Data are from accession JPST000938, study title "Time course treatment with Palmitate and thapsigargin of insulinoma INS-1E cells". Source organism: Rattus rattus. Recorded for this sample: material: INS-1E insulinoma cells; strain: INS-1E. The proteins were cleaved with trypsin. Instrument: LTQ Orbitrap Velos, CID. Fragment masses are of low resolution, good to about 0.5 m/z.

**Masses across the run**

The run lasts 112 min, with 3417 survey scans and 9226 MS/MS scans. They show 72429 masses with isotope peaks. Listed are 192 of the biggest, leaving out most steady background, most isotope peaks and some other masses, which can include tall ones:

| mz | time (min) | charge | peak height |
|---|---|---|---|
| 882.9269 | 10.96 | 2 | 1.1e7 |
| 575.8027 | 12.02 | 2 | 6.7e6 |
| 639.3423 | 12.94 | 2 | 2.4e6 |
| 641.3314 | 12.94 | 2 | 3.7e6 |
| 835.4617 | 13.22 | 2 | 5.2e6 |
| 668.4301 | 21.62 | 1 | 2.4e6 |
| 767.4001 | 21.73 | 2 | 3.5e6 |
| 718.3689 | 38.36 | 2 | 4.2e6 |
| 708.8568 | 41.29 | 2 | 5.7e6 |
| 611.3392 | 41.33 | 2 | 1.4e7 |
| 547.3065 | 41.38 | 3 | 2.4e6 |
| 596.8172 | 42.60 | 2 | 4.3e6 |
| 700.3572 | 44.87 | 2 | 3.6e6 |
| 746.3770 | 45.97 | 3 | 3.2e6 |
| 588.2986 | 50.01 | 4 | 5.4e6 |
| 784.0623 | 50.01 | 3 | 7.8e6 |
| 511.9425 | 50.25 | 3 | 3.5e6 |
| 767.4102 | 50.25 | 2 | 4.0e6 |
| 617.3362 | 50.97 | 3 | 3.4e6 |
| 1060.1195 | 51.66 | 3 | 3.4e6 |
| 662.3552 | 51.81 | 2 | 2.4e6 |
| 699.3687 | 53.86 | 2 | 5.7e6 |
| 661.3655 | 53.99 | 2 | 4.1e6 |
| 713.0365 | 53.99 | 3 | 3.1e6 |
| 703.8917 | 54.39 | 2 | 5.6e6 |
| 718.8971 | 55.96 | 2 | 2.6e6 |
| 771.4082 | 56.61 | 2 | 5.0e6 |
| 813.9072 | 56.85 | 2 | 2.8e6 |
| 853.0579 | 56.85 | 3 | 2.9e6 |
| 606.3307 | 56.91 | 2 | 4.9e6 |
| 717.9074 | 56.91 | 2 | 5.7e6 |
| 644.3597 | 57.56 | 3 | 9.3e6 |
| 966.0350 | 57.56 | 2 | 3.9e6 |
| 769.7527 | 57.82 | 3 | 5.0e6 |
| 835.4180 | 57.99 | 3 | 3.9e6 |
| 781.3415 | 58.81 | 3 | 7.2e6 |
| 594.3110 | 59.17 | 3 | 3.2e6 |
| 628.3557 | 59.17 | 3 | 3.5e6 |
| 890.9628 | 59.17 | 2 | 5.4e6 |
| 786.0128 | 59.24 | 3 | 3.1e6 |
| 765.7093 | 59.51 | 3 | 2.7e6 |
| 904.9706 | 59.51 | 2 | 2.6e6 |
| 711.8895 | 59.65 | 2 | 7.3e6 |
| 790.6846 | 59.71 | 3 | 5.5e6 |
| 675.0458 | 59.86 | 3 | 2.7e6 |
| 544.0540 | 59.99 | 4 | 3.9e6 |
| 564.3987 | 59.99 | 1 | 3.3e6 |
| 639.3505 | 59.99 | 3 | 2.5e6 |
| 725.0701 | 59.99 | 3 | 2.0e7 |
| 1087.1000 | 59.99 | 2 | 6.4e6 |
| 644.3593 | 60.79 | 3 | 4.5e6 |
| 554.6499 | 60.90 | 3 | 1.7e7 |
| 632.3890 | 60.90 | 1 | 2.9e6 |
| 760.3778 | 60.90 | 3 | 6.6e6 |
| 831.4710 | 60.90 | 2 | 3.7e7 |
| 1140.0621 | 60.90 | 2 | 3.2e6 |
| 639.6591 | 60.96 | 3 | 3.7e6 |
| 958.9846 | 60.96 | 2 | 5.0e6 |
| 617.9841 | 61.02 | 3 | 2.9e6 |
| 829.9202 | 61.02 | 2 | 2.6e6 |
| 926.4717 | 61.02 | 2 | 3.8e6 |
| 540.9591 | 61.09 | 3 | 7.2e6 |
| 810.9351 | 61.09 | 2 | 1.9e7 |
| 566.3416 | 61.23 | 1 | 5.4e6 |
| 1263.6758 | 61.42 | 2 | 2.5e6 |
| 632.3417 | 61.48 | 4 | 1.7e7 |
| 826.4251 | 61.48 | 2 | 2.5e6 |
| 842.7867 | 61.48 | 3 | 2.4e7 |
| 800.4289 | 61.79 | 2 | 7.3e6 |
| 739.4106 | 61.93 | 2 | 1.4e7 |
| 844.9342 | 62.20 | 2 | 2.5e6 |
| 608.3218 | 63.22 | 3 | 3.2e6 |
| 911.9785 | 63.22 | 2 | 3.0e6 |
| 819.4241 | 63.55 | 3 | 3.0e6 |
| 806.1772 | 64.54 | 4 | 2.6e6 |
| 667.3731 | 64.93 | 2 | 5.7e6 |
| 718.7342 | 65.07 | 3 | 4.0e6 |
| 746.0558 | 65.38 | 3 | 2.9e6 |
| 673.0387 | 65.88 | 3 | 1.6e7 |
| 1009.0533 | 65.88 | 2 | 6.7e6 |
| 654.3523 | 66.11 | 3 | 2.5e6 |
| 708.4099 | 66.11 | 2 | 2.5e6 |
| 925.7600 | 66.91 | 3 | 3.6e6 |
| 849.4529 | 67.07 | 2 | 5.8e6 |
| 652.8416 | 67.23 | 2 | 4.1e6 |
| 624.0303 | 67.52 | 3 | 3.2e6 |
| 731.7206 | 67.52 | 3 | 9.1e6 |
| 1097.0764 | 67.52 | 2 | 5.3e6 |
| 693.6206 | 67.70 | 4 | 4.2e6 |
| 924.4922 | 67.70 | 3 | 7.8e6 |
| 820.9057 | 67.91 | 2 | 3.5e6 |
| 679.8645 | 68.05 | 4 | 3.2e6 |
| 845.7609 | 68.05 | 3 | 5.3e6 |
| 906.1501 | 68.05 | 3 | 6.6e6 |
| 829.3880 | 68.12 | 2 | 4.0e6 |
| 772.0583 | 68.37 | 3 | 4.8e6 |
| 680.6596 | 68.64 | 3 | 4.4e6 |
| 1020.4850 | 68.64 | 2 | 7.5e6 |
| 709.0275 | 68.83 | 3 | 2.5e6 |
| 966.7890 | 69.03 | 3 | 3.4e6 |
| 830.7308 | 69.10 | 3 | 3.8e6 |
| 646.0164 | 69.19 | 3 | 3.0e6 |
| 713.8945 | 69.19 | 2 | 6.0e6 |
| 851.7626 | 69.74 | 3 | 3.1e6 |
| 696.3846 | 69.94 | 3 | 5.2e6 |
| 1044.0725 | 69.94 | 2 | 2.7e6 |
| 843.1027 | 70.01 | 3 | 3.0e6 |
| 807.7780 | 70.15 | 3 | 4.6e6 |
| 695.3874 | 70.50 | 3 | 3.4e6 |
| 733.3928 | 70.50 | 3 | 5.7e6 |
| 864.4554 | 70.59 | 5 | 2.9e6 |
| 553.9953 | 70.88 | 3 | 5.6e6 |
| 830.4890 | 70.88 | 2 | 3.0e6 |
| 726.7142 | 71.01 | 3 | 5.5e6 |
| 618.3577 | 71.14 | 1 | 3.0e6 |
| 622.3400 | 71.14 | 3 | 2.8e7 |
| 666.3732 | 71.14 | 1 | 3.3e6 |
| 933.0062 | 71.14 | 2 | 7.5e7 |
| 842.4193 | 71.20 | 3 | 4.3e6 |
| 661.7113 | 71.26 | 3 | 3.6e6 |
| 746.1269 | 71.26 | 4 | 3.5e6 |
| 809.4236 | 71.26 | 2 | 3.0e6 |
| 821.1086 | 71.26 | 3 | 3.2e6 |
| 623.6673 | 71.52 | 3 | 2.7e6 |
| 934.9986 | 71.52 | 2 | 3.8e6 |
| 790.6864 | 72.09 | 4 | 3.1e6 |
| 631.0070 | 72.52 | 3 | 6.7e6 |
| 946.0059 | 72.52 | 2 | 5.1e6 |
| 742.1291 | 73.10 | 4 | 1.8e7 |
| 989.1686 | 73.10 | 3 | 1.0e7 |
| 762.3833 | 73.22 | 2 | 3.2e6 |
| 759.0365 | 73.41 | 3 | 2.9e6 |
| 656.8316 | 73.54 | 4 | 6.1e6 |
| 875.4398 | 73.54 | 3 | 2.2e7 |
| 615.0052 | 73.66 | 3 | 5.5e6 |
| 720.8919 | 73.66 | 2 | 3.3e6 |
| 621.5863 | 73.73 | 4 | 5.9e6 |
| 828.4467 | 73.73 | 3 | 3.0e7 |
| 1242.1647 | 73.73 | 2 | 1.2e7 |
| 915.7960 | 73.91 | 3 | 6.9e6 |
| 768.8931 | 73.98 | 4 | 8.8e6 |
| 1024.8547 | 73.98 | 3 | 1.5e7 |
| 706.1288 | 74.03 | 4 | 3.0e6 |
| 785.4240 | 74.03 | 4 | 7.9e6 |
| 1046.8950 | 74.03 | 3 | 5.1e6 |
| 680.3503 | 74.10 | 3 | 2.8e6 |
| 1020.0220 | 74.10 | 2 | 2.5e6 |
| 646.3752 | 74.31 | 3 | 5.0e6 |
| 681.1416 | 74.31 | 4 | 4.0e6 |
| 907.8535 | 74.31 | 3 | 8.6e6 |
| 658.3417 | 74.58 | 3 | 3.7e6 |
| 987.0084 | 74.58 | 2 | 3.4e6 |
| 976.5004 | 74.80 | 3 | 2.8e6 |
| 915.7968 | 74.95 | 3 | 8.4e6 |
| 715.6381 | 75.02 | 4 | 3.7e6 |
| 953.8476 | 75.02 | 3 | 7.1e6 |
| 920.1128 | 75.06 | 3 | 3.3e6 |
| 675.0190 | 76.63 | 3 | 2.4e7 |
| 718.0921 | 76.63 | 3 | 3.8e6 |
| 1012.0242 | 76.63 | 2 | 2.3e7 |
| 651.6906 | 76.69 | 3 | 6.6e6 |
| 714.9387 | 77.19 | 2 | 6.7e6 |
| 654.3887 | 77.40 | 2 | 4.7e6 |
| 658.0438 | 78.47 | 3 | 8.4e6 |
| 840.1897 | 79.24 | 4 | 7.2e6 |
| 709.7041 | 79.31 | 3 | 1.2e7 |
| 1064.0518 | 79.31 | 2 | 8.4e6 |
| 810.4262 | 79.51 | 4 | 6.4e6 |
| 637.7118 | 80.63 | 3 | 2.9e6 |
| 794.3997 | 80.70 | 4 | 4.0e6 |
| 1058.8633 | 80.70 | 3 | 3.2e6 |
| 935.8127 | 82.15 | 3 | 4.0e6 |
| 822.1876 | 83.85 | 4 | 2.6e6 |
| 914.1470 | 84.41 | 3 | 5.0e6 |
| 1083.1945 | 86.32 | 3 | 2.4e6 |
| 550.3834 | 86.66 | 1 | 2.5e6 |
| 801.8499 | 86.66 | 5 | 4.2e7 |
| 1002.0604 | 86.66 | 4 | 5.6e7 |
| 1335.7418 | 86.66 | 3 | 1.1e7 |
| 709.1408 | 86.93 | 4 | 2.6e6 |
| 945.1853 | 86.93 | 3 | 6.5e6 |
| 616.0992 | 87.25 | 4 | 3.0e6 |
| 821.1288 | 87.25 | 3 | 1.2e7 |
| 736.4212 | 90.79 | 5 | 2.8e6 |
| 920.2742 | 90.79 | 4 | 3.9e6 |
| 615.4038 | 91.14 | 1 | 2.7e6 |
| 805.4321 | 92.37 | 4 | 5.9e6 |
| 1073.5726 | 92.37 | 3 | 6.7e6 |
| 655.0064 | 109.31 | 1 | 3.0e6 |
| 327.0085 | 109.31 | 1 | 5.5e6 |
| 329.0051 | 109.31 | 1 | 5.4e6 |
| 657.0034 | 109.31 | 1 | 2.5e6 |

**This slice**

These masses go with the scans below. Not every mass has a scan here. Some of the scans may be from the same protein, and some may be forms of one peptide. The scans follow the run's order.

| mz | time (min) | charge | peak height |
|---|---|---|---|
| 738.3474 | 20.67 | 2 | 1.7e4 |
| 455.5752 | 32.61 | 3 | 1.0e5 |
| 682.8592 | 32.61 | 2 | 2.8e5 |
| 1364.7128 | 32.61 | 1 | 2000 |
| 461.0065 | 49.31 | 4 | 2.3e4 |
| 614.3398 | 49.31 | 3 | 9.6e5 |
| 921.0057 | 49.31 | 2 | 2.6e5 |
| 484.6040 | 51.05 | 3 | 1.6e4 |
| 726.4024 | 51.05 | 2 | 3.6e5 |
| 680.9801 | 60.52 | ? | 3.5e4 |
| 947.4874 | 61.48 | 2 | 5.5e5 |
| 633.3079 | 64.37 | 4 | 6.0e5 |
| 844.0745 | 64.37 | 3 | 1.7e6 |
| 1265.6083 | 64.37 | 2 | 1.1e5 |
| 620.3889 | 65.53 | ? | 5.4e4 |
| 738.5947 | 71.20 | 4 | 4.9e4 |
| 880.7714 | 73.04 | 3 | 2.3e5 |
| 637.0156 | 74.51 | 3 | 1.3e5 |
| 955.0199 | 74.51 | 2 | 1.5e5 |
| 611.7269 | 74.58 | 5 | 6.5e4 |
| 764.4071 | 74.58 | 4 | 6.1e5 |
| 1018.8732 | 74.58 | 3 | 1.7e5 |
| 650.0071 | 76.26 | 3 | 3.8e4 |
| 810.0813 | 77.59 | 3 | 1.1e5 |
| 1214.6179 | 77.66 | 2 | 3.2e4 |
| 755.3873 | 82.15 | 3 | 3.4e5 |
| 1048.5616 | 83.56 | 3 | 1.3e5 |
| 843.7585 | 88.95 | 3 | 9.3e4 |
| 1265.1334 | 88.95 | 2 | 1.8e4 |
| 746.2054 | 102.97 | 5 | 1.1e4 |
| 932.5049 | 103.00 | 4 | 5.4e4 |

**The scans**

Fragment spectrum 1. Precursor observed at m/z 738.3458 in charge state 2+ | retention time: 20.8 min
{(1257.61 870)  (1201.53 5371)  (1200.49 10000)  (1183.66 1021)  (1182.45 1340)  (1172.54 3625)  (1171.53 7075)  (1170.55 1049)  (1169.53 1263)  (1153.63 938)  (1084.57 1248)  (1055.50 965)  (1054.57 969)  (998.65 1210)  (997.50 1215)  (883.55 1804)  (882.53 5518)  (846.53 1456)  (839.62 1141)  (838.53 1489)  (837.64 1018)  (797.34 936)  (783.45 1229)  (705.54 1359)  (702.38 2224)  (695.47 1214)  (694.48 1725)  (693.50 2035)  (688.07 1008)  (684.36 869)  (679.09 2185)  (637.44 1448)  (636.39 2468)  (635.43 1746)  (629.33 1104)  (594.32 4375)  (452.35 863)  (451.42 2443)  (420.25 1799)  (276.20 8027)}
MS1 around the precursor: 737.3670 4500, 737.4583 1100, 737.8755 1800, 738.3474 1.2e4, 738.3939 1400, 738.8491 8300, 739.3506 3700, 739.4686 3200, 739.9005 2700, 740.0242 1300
Peak labels: 276.20 is y2 | 451.42 is a2 | 594.32 is b3 | 693.50 is b4 | 783.45 is y6 | 882.53 is y7 | 883.55 is y7 iso1 | 997.50 is y8 | 1084.57 is y9 | 1200.49 is b8 | 1201.53 is b8 iso1
Potential peptides: {"[iTRAQ8plex]-SSDVSW[Dioxidation]SDTR": 0.90}
Source protein: Transcription elongation regulator 1 (Tcerg1, A0A0G2K504, Rattus norvegicus)

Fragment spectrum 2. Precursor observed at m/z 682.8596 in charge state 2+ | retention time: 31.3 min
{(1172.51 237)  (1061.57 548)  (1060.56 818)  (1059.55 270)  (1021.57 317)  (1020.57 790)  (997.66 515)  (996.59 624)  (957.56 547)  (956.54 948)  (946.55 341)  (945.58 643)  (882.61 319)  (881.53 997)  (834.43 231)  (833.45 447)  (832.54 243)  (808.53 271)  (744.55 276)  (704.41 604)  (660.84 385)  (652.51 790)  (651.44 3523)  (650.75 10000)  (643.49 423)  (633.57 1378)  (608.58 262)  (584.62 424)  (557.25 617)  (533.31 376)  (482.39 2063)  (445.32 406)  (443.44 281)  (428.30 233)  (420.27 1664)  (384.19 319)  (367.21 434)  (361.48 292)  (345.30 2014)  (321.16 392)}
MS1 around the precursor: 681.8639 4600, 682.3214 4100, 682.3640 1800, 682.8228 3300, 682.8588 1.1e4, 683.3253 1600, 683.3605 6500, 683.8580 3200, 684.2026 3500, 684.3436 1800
Peak labels: 345.30 is y3 | 420.27 is b1 | 533.31 is b2 | 633.57 is a3 | 643.49 is b3-H2O | 704.41 is y6 | 808.53 is b4 | 832.54 is y7 | 945.58 is y8 | 946.55 is y8 iso1 | 1020.57 is b6 | 1021.57 is b6 iso1 | 1059.55 is b7-H2O | 1060.56 is b7-NH3 | 1061.57 is b7-NH3 iso1
Potential peptides: {"[iTRAQ8plex]-DIQM[Oxidation]PDGIR": 0.99}
Source protein: Cytoplasmic dynein 1 heavy chain 1 (Dync1h1, P38650, Rattus norvegicus)

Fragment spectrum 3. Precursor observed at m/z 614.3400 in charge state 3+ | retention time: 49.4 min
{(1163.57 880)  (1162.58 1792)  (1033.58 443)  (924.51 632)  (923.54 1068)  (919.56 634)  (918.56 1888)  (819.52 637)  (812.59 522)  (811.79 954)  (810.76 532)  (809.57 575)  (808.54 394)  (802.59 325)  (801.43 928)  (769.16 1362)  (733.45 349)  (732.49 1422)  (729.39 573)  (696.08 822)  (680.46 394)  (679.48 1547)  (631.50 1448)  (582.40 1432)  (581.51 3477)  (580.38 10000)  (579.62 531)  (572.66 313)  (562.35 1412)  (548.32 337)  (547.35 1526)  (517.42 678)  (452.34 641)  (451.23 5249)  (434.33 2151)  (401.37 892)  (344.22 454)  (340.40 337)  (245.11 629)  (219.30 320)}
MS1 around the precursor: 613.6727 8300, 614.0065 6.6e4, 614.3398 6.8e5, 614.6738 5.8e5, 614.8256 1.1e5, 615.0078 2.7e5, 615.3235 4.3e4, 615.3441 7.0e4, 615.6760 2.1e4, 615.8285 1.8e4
Peak labels: 340.40 is y3²⁺ | 401.37 is b5-H2O²⁺ | 434.33 is b1 | 451.23 is y1 | 452.34 is y1 iso1 | 517.42 is b7²⁺ | 547.35 is b2 | 548.32 is b2 iso1 | 562.35 is y2-H2O | 580.38 is y2 | 581.51 is y2 iso1 | 631.50 is b9²⁺ | 679.48 is y3 | 680.46 is y3 iso1 | 696.08 is b10²⁺ | 732.49 is b4 | 733.45 is b4 iso1 | 801.43 is b5-H2O | 802.59 is b5-H2O iso1 | 808.54 is y4 | 819.52 is b5 | 918.56 is b6 | 919.56 is b6 iso1 | 923.54 is y5 | 924.51 is y5 iso1 | 1033.58 is b7 | 1162.58 is b8 | 1163.57 is b8 iso1
Potential peptides: {"[iTRAQ8plex]-EIGQSVDEVEK[iTRAQ8plex]": 0.99}
Source protein: Spectrin beta chain (Sptbn1, A6JQC5, Rattus norvegicus)

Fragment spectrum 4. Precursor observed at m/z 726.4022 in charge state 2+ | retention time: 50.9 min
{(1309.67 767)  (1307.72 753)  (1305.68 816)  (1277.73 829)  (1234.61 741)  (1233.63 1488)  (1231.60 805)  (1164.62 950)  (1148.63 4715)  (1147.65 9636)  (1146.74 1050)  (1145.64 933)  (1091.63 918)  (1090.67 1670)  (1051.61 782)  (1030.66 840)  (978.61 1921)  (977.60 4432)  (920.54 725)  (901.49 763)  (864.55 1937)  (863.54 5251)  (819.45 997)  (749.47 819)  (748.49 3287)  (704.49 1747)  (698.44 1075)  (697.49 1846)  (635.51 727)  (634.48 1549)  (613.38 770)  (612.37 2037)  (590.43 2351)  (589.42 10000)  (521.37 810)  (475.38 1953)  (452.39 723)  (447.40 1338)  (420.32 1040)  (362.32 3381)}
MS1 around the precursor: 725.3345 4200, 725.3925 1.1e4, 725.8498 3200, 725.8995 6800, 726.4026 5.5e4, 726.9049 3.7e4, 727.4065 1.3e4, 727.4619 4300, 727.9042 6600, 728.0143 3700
Peak labels: 362.32 is b1 | 447.40 is a2 | 475.38 is b2 | 589.42 is y5 | 590.43 is y5 iso1 | 704.49 is y6 | 748.49 is b5 | 749.47 is b5 iso1 | 819.45 is y7 | 863.54 is b6 | 864.55 is b6 iso1 | 920.54 is y8 | 977.60 is y9 | 978.61 is y9 iso1 | 1051.61 is b8 | 1090.67 is y10 | 1091.63 is y10 iso1 | 1146.74 is b9-H2O | 1164.62 is b9 | 1277.73 is b10
Potential peptides: {"[iTRAQ8plex]-GLGTDDSTLIR": 0.99}
Source protein: Annexin A4 (Anxa4, P55260, Rattus norvegicus)

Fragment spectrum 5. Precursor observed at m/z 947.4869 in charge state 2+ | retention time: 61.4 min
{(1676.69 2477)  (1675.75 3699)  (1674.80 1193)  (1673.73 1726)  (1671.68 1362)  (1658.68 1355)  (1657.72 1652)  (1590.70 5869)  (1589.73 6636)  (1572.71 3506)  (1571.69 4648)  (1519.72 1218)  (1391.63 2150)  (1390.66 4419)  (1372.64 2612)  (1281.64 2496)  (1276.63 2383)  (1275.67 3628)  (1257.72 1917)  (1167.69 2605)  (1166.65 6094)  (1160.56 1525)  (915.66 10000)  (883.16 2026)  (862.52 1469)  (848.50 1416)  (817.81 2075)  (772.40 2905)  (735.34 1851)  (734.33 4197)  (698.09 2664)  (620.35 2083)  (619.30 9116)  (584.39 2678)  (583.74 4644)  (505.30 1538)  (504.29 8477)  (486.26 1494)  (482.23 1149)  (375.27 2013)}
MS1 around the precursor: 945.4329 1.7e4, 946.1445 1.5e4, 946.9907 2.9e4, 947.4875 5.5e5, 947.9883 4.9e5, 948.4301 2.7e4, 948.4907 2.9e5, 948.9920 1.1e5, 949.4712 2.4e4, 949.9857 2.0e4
Peak labels: 375.27 is y3 | 486.26 is y4-NH3 | 848.50 is b6 | 1160.56 is b10-H2O | 1519.72 is b13
Potential peptides: {"[iTRAQ8plex]-ATAENGATASGRQEAR": 0.60}
Source protein: E3 ubiquitin-protein ligase Praja-2 (Pja2, Q63364, Rattus norvegicus), if the peptide is right

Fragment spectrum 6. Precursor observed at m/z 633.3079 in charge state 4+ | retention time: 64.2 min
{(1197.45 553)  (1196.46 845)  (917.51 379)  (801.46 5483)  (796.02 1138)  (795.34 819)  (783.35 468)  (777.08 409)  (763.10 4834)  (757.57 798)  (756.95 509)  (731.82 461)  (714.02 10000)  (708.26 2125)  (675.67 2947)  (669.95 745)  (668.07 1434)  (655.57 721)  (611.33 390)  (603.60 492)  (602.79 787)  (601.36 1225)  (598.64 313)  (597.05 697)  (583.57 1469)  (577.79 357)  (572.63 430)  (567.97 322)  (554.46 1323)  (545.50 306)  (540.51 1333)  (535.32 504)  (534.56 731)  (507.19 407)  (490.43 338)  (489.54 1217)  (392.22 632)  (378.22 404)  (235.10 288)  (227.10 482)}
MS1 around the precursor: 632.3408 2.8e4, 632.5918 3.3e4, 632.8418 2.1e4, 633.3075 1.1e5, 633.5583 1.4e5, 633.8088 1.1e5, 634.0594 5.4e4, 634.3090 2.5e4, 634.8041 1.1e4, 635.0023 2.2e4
Peak labels: 227.10 is b2-H2O | 392.22 is b3 | 507.19 is b4 | 540.51 is y10³⁺ | 554.46 is y6²⁺ | 583.57 is y11³⁺ | 598.64 is b9²⁺ | 611.33 is y7²⁺ | 655.57 is b10²⁺ | 668.07 is y8²⁺ | 675.67 is y13³⁺ | 714.02 is y14³⁺ | 731.82 is y9²⁺ | 763.10 is y15³⁺ | 777.08 is b12²⁺ | 783.35 is b6 | 1196.46 is b9 | 1197.45 is b9 iso1
Potential peptides: {"[Acetyl]-SDFDEFERQLNENK[iTRAQ8plex]QER": 0.99}
Source protein: Splicing factor U2AF subunit (U2af2, F2Z3T9, Rattus norvegicus)

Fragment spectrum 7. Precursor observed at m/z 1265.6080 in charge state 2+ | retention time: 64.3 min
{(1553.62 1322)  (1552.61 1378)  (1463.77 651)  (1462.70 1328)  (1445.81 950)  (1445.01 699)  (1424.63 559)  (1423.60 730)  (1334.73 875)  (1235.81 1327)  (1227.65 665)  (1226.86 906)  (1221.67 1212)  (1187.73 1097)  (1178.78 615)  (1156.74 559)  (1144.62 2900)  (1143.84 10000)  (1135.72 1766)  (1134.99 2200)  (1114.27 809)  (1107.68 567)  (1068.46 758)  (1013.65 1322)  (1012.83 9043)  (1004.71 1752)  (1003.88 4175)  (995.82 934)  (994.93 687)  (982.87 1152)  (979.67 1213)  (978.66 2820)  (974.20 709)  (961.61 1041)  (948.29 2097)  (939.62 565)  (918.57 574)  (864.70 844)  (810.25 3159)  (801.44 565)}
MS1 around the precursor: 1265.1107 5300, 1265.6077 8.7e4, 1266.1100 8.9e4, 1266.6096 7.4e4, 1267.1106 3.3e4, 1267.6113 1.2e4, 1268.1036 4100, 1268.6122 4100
Peak labels: 810.25 is y10²⁺ | 864.70 is y4 | 948.29 is y12²⁺ | 961.61 is y5-NH3 | 978.66 is y5 | 979.67 is y5 iso1 | 1003.88 is y13-H2O²⁺ | 1012.83 is y13²⁺ | 1068.46 is b8 | 1107.68 is y6 | 1114.27 is b15²⁺ | 1143.84 is y15²⁺ | 1221.67 is y7 | 1334.73 is y8 | 1423.60 is b11 | 1424.63 is b11 iso1 | 1445.81 is y9-NH3 | 1462.70 is y9 | 1463.77 is y9 iso1 | 1552.61 is b12 | 1553.62 is b12 iso1
Potential peptides: {"[Acetyl]-SDFDEFERQLNENK[iTRAQ8plex]QER": 0.99}
Source protein: Splicing factor U2AF subunit (U2af2, F2Z3T9, Rattus norvegicus)

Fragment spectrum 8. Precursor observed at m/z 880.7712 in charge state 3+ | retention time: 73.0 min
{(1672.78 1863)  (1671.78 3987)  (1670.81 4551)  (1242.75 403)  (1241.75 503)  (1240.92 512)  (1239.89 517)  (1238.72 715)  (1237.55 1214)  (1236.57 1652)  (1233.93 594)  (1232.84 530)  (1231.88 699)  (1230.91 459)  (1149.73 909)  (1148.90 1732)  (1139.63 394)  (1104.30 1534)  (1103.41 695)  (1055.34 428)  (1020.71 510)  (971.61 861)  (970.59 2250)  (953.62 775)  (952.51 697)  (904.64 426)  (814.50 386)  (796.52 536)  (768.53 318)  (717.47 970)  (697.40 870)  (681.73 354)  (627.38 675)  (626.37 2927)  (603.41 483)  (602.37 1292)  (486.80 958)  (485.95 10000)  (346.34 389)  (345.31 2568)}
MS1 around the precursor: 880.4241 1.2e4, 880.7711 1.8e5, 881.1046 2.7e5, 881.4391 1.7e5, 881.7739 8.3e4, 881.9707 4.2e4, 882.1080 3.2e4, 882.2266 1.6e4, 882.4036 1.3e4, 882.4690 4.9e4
Peak labels: 345.31 is y3 | 485.95 is y9²⁺ | 602.37 is y6 | 603.41 is y6 iso1 | 681.73 is y12²⁺ | 717.47 is y7 | 952.51 is y9-H2O | 970.59 is y9 | 971.61 is y9 iso1 | 1139.63 is b18-H2O²⁺ | 1148.90 is b18²⁺ | 1233.93 is b20²⁺ | 1670.81 is b12 | 1671.78 is b12 iso1
Potential peptides: {"[iTRAQ8plex]-NPP[Oxidation]GFAFVEFEDPRDAADAVR": 0.40}
Source protein: Serine/arginine-rich splicing factor 3 (Srsf3, Q0ZFS8, Rattus norvegicus), if the peptide is right

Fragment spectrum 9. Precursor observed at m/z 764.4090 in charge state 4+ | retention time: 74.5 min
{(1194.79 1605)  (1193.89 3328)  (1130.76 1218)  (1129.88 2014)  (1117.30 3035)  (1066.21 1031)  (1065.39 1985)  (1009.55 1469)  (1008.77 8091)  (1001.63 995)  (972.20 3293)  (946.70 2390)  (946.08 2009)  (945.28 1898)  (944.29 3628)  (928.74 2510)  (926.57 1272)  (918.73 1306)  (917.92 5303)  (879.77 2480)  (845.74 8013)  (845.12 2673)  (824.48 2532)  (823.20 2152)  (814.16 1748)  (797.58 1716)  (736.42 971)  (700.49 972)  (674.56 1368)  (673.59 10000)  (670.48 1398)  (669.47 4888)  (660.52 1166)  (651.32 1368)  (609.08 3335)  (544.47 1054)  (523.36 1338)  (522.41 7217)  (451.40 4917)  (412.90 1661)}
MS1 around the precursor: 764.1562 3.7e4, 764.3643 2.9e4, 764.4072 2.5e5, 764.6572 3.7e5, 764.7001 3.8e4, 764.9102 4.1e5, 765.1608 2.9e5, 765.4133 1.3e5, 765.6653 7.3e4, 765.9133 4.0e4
Peak labels: 451.40 is y1 | 522.41 is y2 | 523.36 is y2 iso1 | 544.47 is b7²⁺ | 609.08 is b8²⁺ | 669.47 is y3 | 670.48 is y3 iso1 | 673.59 is b9²⁺ | 797.58 is y4 | 814.16 is b12-H2O²⁺ | 823.20 is b12²⁺ | 879.77 is b13²⁺ | 926.57 is y5 | 944.29 is b14²⁺ | 946.70 is a6 | 1008.77 is b15²⁺ | 1065.39 is b16²⁺ | 1129.88 is b17²⁺ | 1193.89 is b18²⁺
Potential peptides: {"[iTRAQ8plex]-RIDTPSLEEPSDLEELEQFAK[iTRAQ8plex]": 0.99}
Source protein: POU domain, class 2, transcription factor 1 (Pou2f1, P31503, Rattus norvegicus)

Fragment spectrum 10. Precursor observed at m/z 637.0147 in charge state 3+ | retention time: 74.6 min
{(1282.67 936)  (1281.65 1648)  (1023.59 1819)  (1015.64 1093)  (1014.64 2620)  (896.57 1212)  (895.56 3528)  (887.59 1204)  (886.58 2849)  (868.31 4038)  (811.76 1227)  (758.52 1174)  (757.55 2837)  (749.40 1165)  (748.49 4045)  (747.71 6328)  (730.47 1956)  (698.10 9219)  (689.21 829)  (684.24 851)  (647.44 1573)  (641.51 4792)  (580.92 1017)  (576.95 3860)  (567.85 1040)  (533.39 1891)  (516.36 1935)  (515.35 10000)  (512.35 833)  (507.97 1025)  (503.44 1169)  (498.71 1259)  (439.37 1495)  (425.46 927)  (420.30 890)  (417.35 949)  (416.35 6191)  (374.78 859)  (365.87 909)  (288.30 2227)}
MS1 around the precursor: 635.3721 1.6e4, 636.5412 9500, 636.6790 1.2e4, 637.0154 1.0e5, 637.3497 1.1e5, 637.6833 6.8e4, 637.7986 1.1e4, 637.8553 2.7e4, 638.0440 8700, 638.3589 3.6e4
Peak labels: 288.30 is y2 | 374.78 is b4²⁺ | 416.35 is y3 | 417.35 is y3 iso1 | 420.30 is b1 | 503.44 is b6-H2O²⁺ | 507.97 is y8²⁺ | 512.35 is b6²⁺ | 515.35 is y4 | 516.36 is y4 iso1 | 533.39 is b2 | 567.85 is b7-H2O²⁺ | 576.95 is b7²⁺ | 641.51 is b8²⁺ | 647.44 is b3 | 689.21 is y11²⁺ or b9-H2O²⁺ | 698.10 is b9²⁺ | 730.47 is b4-H2O | 747.71 is b10²⁺ | 757.55 is y6 | 758.52 is y6 iso1 | 811.76 is b11²⁺ | 868.31 is b12²⁺ | 886.58 is y7 | 887.59 is y7 iso1 | 895.56 is b5 | 896.57 is b5 iso1 | 1014.64 is y8 | 1015.64 is y8 iso1 | 1023.59 is b6 | 1281.65 is b8 | 1282.67 is b8 iso1
Potential peptides: {"[iTRAQ8plex]-DINTFQEEIVQLR": 0.99}
Source protein: GRIP and coiled-coil domain-containing protein 2 (Gcc2, D3ZZL9, Rattus norvegicus)

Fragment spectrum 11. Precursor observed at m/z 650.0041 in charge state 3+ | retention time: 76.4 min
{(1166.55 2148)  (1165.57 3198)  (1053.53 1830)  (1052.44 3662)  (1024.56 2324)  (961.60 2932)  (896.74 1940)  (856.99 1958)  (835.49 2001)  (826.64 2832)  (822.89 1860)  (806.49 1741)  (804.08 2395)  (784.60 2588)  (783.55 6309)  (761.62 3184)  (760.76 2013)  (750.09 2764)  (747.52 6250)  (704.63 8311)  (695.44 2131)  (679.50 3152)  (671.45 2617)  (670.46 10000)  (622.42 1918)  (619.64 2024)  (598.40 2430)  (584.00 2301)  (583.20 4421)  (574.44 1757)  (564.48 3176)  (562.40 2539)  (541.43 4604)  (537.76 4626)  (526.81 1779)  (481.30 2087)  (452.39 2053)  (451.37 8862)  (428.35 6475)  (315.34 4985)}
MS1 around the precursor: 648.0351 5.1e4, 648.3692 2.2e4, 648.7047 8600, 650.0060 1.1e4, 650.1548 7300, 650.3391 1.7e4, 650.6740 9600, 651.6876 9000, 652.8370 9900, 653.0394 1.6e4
Peak labels: 315.34 is y3 | 428.35 is y4 | 526.81 is b8²⁺ | 541.43 is y5 | 583.20 is b9²⁺ | 670.46 is y6 | 671.45 is y6 iso1 | 679.50 is y12²⁺ | 695.44 is b11-H2O²⁺ | 704.63 is b11²⁺ | 760.76 is b12²⁺ | 783.55 is y7 | 784.60 is y7 iso1 | 835.49 is b6 | 896.74 is y8 | 1052.44 is b8 | 1053.53 is b8 iso1 | 1165.57 is b9 | 1166.55 is b9 iso1
Potential peptides: {"[iTRAQ8plex]-GAGTDEGC[Carbamidomethyl]LIEILAS[Dehydrated]R": 0.85}
Source protein: Annexin A4 (Anxa4, P55260, Rattus norvegicus)

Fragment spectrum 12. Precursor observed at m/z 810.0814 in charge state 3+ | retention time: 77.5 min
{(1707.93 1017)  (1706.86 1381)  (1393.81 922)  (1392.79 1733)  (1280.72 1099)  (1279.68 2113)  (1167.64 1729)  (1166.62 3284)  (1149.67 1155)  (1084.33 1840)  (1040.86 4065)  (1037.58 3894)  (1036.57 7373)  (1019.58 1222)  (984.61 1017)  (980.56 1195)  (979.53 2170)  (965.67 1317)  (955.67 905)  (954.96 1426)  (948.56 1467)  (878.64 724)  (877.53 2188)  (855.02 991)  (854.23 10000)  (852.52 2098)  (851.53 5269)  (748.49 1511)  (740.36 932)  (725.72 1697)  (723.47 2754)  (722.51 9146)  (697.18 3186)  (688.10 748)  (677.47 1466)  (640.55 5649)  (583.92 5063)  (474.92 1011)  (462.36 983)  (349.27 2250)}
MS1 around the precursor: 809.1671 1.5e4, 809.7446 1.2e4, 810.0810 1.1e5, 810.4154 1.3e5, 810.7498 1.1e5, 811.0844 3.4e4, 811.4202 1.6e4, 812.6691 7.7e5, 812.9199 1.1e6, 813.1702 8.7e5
Peak labels: 349.27 is y3 | 462.36 is y4 | 474.92 is b7²⁺ | 583.92 is b8²⁺ | 640.55 is b9²⁺ | 677.47 is b4 | 688.10 is b10-H2O²⁺ | 697.18 is b10²⁺ | 722.51 is y6 | 723.47 is y6 iso1 | 725.72 is b11²⁺ | 748.49 is b5 | 851.53 is y7 | 852.52 is y7 iso1 | 854.23 is b13²⁺ | 877.53 is b6 | 878.64 is b6 iso1 | 948.56 is b7 | 979.53 is y8 | 980.56 is y8 iso1 | 1019.58 is y9-NH3 | 1036.57 is y9 | 1037.58 is y9 iso1 | 1040.86 is b16²⁺ | 1084.33 is b17²⁺ | 1149.67 is y10 | 1166.62 is b8 | 1167.64 is b8 iso1 | 1279.68 is b9 | 1280.72 is b9 iso1 | 1392.79 is b10 | 1393.81 is b10 iso1 | 1706.86 is b13 | 1707.93 is b13 iso1
Potential peptides: {"[iTRAQ8plex]-DASVAEAW[Dioxidation]LLGQEPYLSSR": 0.90}
Source protein: Spectrin beta chain (Sptbn1, A6JQC5, Rattus norvegicus)

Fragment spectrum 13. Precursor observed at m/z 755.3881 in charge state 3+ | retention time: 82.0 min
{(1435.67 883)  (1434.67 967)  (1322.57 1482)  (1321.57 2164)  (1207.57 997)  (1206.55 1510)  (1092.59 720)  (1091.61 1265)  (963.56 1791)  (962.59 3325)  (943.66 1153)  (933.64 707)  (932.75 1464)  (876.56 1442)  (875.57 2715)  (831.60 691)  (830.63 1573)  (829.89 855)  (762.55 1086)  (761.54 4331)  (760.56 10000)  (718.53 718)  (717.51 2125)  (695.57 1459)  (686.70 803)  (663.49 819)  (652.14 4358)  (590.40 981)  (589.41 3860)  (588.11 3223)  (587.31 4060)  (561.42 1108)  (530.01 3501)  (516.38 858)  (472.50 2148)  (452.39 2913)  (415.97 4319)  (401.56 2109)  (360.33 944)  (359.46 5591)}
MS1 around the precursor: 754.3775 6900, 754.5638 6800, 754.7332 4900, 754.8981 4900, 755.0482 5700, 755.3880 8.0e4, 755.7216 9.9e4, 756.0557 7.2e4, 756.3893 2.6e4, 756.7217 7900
Peak labels: 359.46 is b3²⁺ | 401.56 is y3 | 415.97 is b4²⁺ | 452.39 is b1 | 472.50 is b5²⁺ | 516.38 is y4 | 530.01 is b6²⁺ | 561.42 is a2 | 587.31 is b7²⁺ | 589.41 is b2 | 590.40 is b2 iso1 | 652.14 is b8²⁺ | 663.49 is y5 | 686.70 is b9-H2O²⁺ | 695.57 is b9²⁺ | 717.51 is b3 | 718.53 is b3 iso1 | 760.56 is y6 | 761.54 is y6 iso1 | 830.63 is b4 | 831.60 is b4 iso1 | 875.57 is y7 | 876.56 is y7 iso1 | 932.75 is b13²⁺ | 943.66 is b5 | 962.59 is y8 | 963.56 is y8 iso1 | 1091.61 is y9 | 1092.59 is y9 iso1 | 1206.55 is y10 | 1207.57 is y10 iso1 | 1321.57 is y11 | 1322.57 is y11 iso1 | 1434.67 is y12 | 1435.67 is y12 iso1
Potential peptides: {"[iTRAQ8plex]-FHQLLDDESDPFDILR": 0.99}
Source protein: Intracellular hyaluronan-binding protein 4 (Habp4, A1L1K8, Rattus norvegicus)

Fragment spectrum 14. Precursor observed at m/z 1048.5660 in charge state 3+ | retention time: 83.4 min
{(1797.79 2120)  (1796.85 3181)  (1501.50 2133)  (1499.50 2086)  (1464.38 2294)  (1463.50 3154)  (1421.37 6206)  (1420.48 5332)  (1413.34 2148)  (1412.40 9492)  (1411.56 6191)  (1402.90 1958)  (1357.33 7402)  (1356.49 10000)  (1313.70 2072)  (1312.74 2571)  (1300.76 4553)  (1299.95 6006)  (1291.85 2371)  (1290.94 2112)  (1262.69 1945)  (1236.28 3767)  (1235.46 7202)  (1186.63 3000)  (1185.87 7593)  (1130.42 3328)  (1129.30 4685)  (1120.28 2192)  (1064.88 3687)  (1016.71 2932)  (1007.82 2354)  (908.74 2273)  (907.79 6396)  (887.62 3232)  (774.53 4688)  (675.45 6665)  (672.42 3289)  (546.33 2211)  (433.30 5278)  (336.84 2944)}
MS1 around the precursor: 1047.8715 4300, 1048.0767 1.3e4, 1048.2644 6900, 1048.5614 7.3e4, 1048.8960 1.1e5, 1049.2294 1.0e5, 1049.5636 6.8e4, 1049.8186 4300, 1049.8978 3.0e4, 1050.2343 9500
Peak labels: 336.84 is y5²⁺ | 433.30 is b1 | 546.33 is b2 | 672.42 is y5 | 675.45 is b3 | 774.53 is b4 | 887.62 is b5 | 907.79 is y16²⁺ | 1007.82 is y18²⁺ | 1016.71 is b6 | 1064.88 is y19²⁺ | 1120.28 is y20-H2O²⁺ | 1129.30 is y20²⁺ | 1185.87 is y21²⁺ | 1235.46 is y22²⁺ | 1290.94 is y23-H2O²⁺ | 1299.95 is y23²⁺ | 1312.74 is b9-H2O | 1313.70 is b9-H2O iso1 | 1356.49 is y24²⁺
Potential peptides: {"[iTRAQ8plex]-QLEVIENSIPSVGLVEESEDRLVER": 0.90}
Source protein: Spectrin repeat containing nuclear envelope protein 1 (Syne1, A0ABK0LEP2, Rattus norvegicus)

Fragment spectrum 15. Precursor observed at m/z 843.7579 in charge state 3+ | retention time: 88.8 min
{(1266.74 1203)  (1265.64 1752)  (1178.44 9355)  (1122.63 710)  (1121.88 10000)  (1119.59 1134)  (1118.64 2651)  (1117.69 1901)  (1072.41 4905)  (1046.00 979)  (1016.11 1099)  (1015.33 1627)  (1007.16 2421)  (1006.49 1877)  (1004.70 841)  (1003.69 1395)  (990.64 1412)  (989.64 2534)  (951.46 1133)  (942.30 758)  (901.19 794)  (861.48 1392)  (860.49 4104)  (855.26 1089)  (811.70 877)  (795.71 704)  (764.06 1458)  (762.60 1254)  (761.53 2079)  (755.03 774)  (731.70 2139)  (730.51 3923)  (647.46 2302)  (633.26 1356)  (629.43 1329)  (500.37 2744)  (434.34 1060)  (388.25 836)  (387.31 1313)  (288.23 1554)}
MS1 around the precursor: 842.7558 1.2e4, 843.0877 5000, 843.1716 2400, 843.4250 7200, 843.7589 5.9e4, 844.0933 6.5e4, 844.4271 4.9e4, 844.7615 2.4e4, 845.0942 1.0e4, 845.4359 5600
Peak labels: 288.23 is y2 | 387.31 is y3 | 434.34 is b1 | 500.37 is y4 | 629.43 is y5 | 633.26 is y10²⁺ or b8²⁺ | 647.46 is b3 | 730.51 is y6 | 731.70 is y6 iso1 | 755.03 is b10-H2O²⁺ | 761.53 is b4 | 762.60 is b4 iso1 | 764.06 is b10²⁺ | 860.49 is b5 | 861.48 is b5 iso1 | 989.64 is b6 | 990.64 is b6 iso1 | 1003.69 is y8 | 1004.70 is y8 iso1 | 1006.49 is b14-H2O²⁺ | 1072.41 is b15²⁺ | 1117.69 is y9 | 1118.64 is b7 | 1119.59 is b7 iso1 | 1121.88 is b16²⁺ | 1178.44 is b17²⁺ | 1265.64 is b8 | 1266.74 is b8 iso1
Potential peptides: {"[iTRAQ8plex]-ENVNVEEM[Oxidation]FNC[Carbamidomethyl]ITELVLR": 0.99}
Source protein: Ras-related protein Rab-35 (Rab35, Q5U316, Rattus norvegicus)

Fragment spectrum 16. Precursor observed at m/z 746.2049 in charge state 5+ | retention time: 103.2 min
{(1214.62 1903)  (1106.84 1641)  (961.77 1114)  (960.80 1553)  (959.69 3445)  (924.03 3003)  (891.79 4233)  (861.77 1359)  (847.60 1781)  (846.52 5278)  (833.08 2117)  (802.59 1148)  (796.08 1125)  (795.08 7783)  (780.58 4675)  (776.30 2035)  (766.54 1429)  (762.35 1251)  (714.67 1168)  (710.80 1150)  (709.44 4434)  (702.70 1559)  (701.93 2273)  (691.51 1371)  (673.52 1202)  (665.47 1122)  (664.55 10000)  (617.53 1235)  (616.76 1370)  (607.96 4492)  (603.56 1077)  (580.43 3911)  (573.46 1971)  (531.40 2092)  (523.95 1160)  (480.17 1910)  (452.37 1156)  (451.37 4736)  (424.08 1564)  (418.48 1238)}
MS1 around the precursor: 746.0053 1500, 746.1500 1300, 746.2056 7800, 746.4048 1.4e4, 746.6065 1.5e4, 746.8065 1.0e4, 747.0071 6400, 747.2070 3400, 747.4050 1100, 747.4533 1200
Peak labels: 418.48 is b1 | 451.37 is y1 | 452.37 is y1 iso1 | 531.40 is b2 | 580.43 is y2 | 691.51 is y3-H2O | 709.44 is y3 | 780.58 is y4 | 846.52 is b5 | 847.60 is b5 iso1 | 891.79 is y14²⁺ | 924.03 is b15²⁺ | 959.69 is b6 | 960.80 is b6 iso1 | 1106.84 is y18²⁺
Potential peptides: {"[iTRAQ8plex]-LISEVIGESLGIPM[Oxidation]SVLM[Oxidation]GANIASEVAEEK[iTRAQ8plex]": 0.90}
Source protein: Glycerol-3-phosphate dehydrogenase [NAD(+)], cytoplasmic (Gpd1, O35077, Rattus norvegicus)

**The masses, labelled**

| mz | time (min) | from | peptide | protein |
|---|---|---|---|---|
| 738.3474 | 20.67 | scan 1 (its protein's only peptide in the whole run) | [iTRAQ8plex]-SSDVSW[Dioxidation]SDTR | Tcerg1 (rests on one peptide) |
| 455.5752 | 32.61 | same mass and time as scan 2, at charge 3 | [iTRAQ8plex]-DIQM[Oxidation]PDGIR | Dync1h1 |
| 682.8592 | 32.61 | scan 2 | [iTRAQ8plex]-DIQM[Oxidation]PDGIR | Dync1h1 |
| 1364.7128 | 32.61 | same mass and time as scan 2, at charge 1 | [iTRAQ8plex]-DIQM[Oxidation]PDGIR | Dync1h1 |
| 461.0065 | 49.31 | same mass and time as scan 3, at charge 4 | [iTRAQ8plex]-EIGQSVDEVEK[iTRAQ8plex] | Sptbn1 |
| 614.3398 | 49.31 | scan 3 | [iTRAQ8plex]-EIGQSVDEVEK[iTRAQ8plex] | Sptbn1 |
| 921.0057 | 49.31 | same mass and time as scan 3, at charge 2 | [iTRAQ8plex]-EIGQSVDEVEK[iTRAQ8plex] | Sptbn1 |
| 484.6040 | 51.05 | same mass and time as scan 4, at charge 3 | [iTRAQ8plex]-GLGTDDSTLIR | Anxa4 |
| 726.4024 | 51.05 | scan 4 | [iTRAQ8plex]-GLGTDDSTLIR | Anxa4 |
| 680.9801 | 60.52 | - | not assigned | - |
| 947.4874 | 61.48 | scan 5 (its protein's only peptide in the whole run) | [iTRAQ8plex]-ATAENGATASGRQEAR (uncertain) | Pja2, if the peptide is right (rests on one peptide) |
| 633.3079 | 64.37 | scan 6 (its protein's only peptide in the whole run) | [Acetyl]-SDFDEFERQLNENK[iTRAQ8plex]QER | U2af2 (rests on one peptide) |
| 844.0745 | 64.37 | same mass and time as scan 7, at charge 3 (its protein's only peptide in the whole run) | [Acetyl]-SDFDEFERQLNENK[iTRAQ8plex]QER | U2af2 (rests on one peptide) |
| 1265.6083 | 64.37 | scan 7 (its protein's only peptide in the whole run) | [Acetyl]-SDFDEFERQLNENK[iTRAQ8plex]QER | U2af2 (rests on one peptide) |
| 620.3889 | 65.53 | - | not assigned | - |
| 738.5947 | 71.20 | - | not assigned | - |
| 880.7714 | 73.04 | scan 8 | [iTRAQ8plex]-NPP[Oxidation]GFAFVEFEDPRDAADAVR (only a guess) | Srsf3, if the peptide is right |
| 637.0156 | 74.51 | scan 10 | [iTRAQ8plex]-DINTFQEEIVQLR | Gcc2 |
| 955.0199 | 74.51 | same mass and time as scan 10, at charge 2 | [iTRAQ8plex]-DINTFQEEIVQLR | Gcc2 |
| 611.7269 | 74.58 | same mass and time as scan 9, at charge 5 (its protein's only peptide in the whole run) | [iTRAQ8plex]-RIDTPSLEEPSDLEELEQFAK[iTRAQ8plex] | Pou2f1 (rests on one peptide) |
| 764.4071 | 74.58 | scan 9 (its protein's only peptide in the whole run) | [iTRAQ8plex]-RIDTPSLEEPSDLEELEQFAK[iTRAQ8plex] | Pou2f1 (rests on one peptide) |
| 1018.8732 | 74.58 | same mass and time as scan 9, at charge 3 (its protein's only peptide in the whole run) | [iTRAQ8plex]-RIDTPSLEEPSDLEELEQFAK[iTRAQ8plex] | Pou2f1 (rests on one peptide) |
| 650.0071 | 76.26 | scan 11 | [iTRAQ8plex]-GAGTDEGC[Carbamidomethyl]LIEILAS[Dehydrated]R | Anxa4 |
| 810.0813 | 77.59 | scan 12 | [iTRAQ8plex]-DASVAEAW[Dioxidation]LLGQEPYLSSR | Sptbn1 |
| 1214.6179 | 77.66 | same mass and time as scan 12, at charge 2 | [iTRAQ8plex]-DASVAEAW[Dioxidation]LLGQEPYLSSR | Sptbn1 |
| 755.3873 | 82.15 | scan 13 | [iTRAQ8plex]-FHQLLDDESDPFDILR | Habp4 |
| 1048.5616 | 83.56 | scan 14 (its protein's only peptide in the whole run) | [iTRAQ8plex]-QLEVIENSIPSVGLVEESEDRLVER | Syne1 (rests on one peptide) |
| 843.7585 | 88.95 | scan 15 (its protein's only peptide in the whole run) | [iTRAQ8plex]-ENVNVEEM[Oxidation]FNC[Carbamidomethyl]ITELVLR | Rab35 (rests on one peptide) |
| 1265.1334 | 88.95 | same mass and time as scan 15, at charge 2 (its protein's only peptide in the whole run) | [iTRAQ8plex]-ENVNVEEM[Oxidation]FNC[Carbamidomethyl]ITELVLR | Rab35 (rests on one peptide) |
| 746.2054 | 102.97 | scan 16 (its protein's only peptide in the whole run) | [iTRAQ8plex]-LISEVIGESLGIPM[Oxidation]SVLM[Oxidation]GANIASEVAEEK[iTRAQ8plex] | Gpd1 (rests on one peptide) |
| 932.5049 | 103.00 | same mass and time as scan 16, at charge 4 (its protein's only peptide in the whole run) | [iTRAQ8plex]-LISEVIGESLGIPM[Oxidation]SVLM[Oxidation]GANIASEVAEEK[iTRAQ8plex] | Gpd1 (rests on one peptide) |

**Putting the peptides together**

- Scans 3 and 12: 2 peptides of Spectrin beta chain (Sptbn1, A6JQC5, Rattus norvegicus). These scans cover residues 2025-2054 of its 2363 residues.
- Scans 4 and 11: 2 peptides of Annexin A4 (Anxa4, P55260, Rattus norvegicus). These scans cover residues 101-116 and 260-270 of its 319 residues.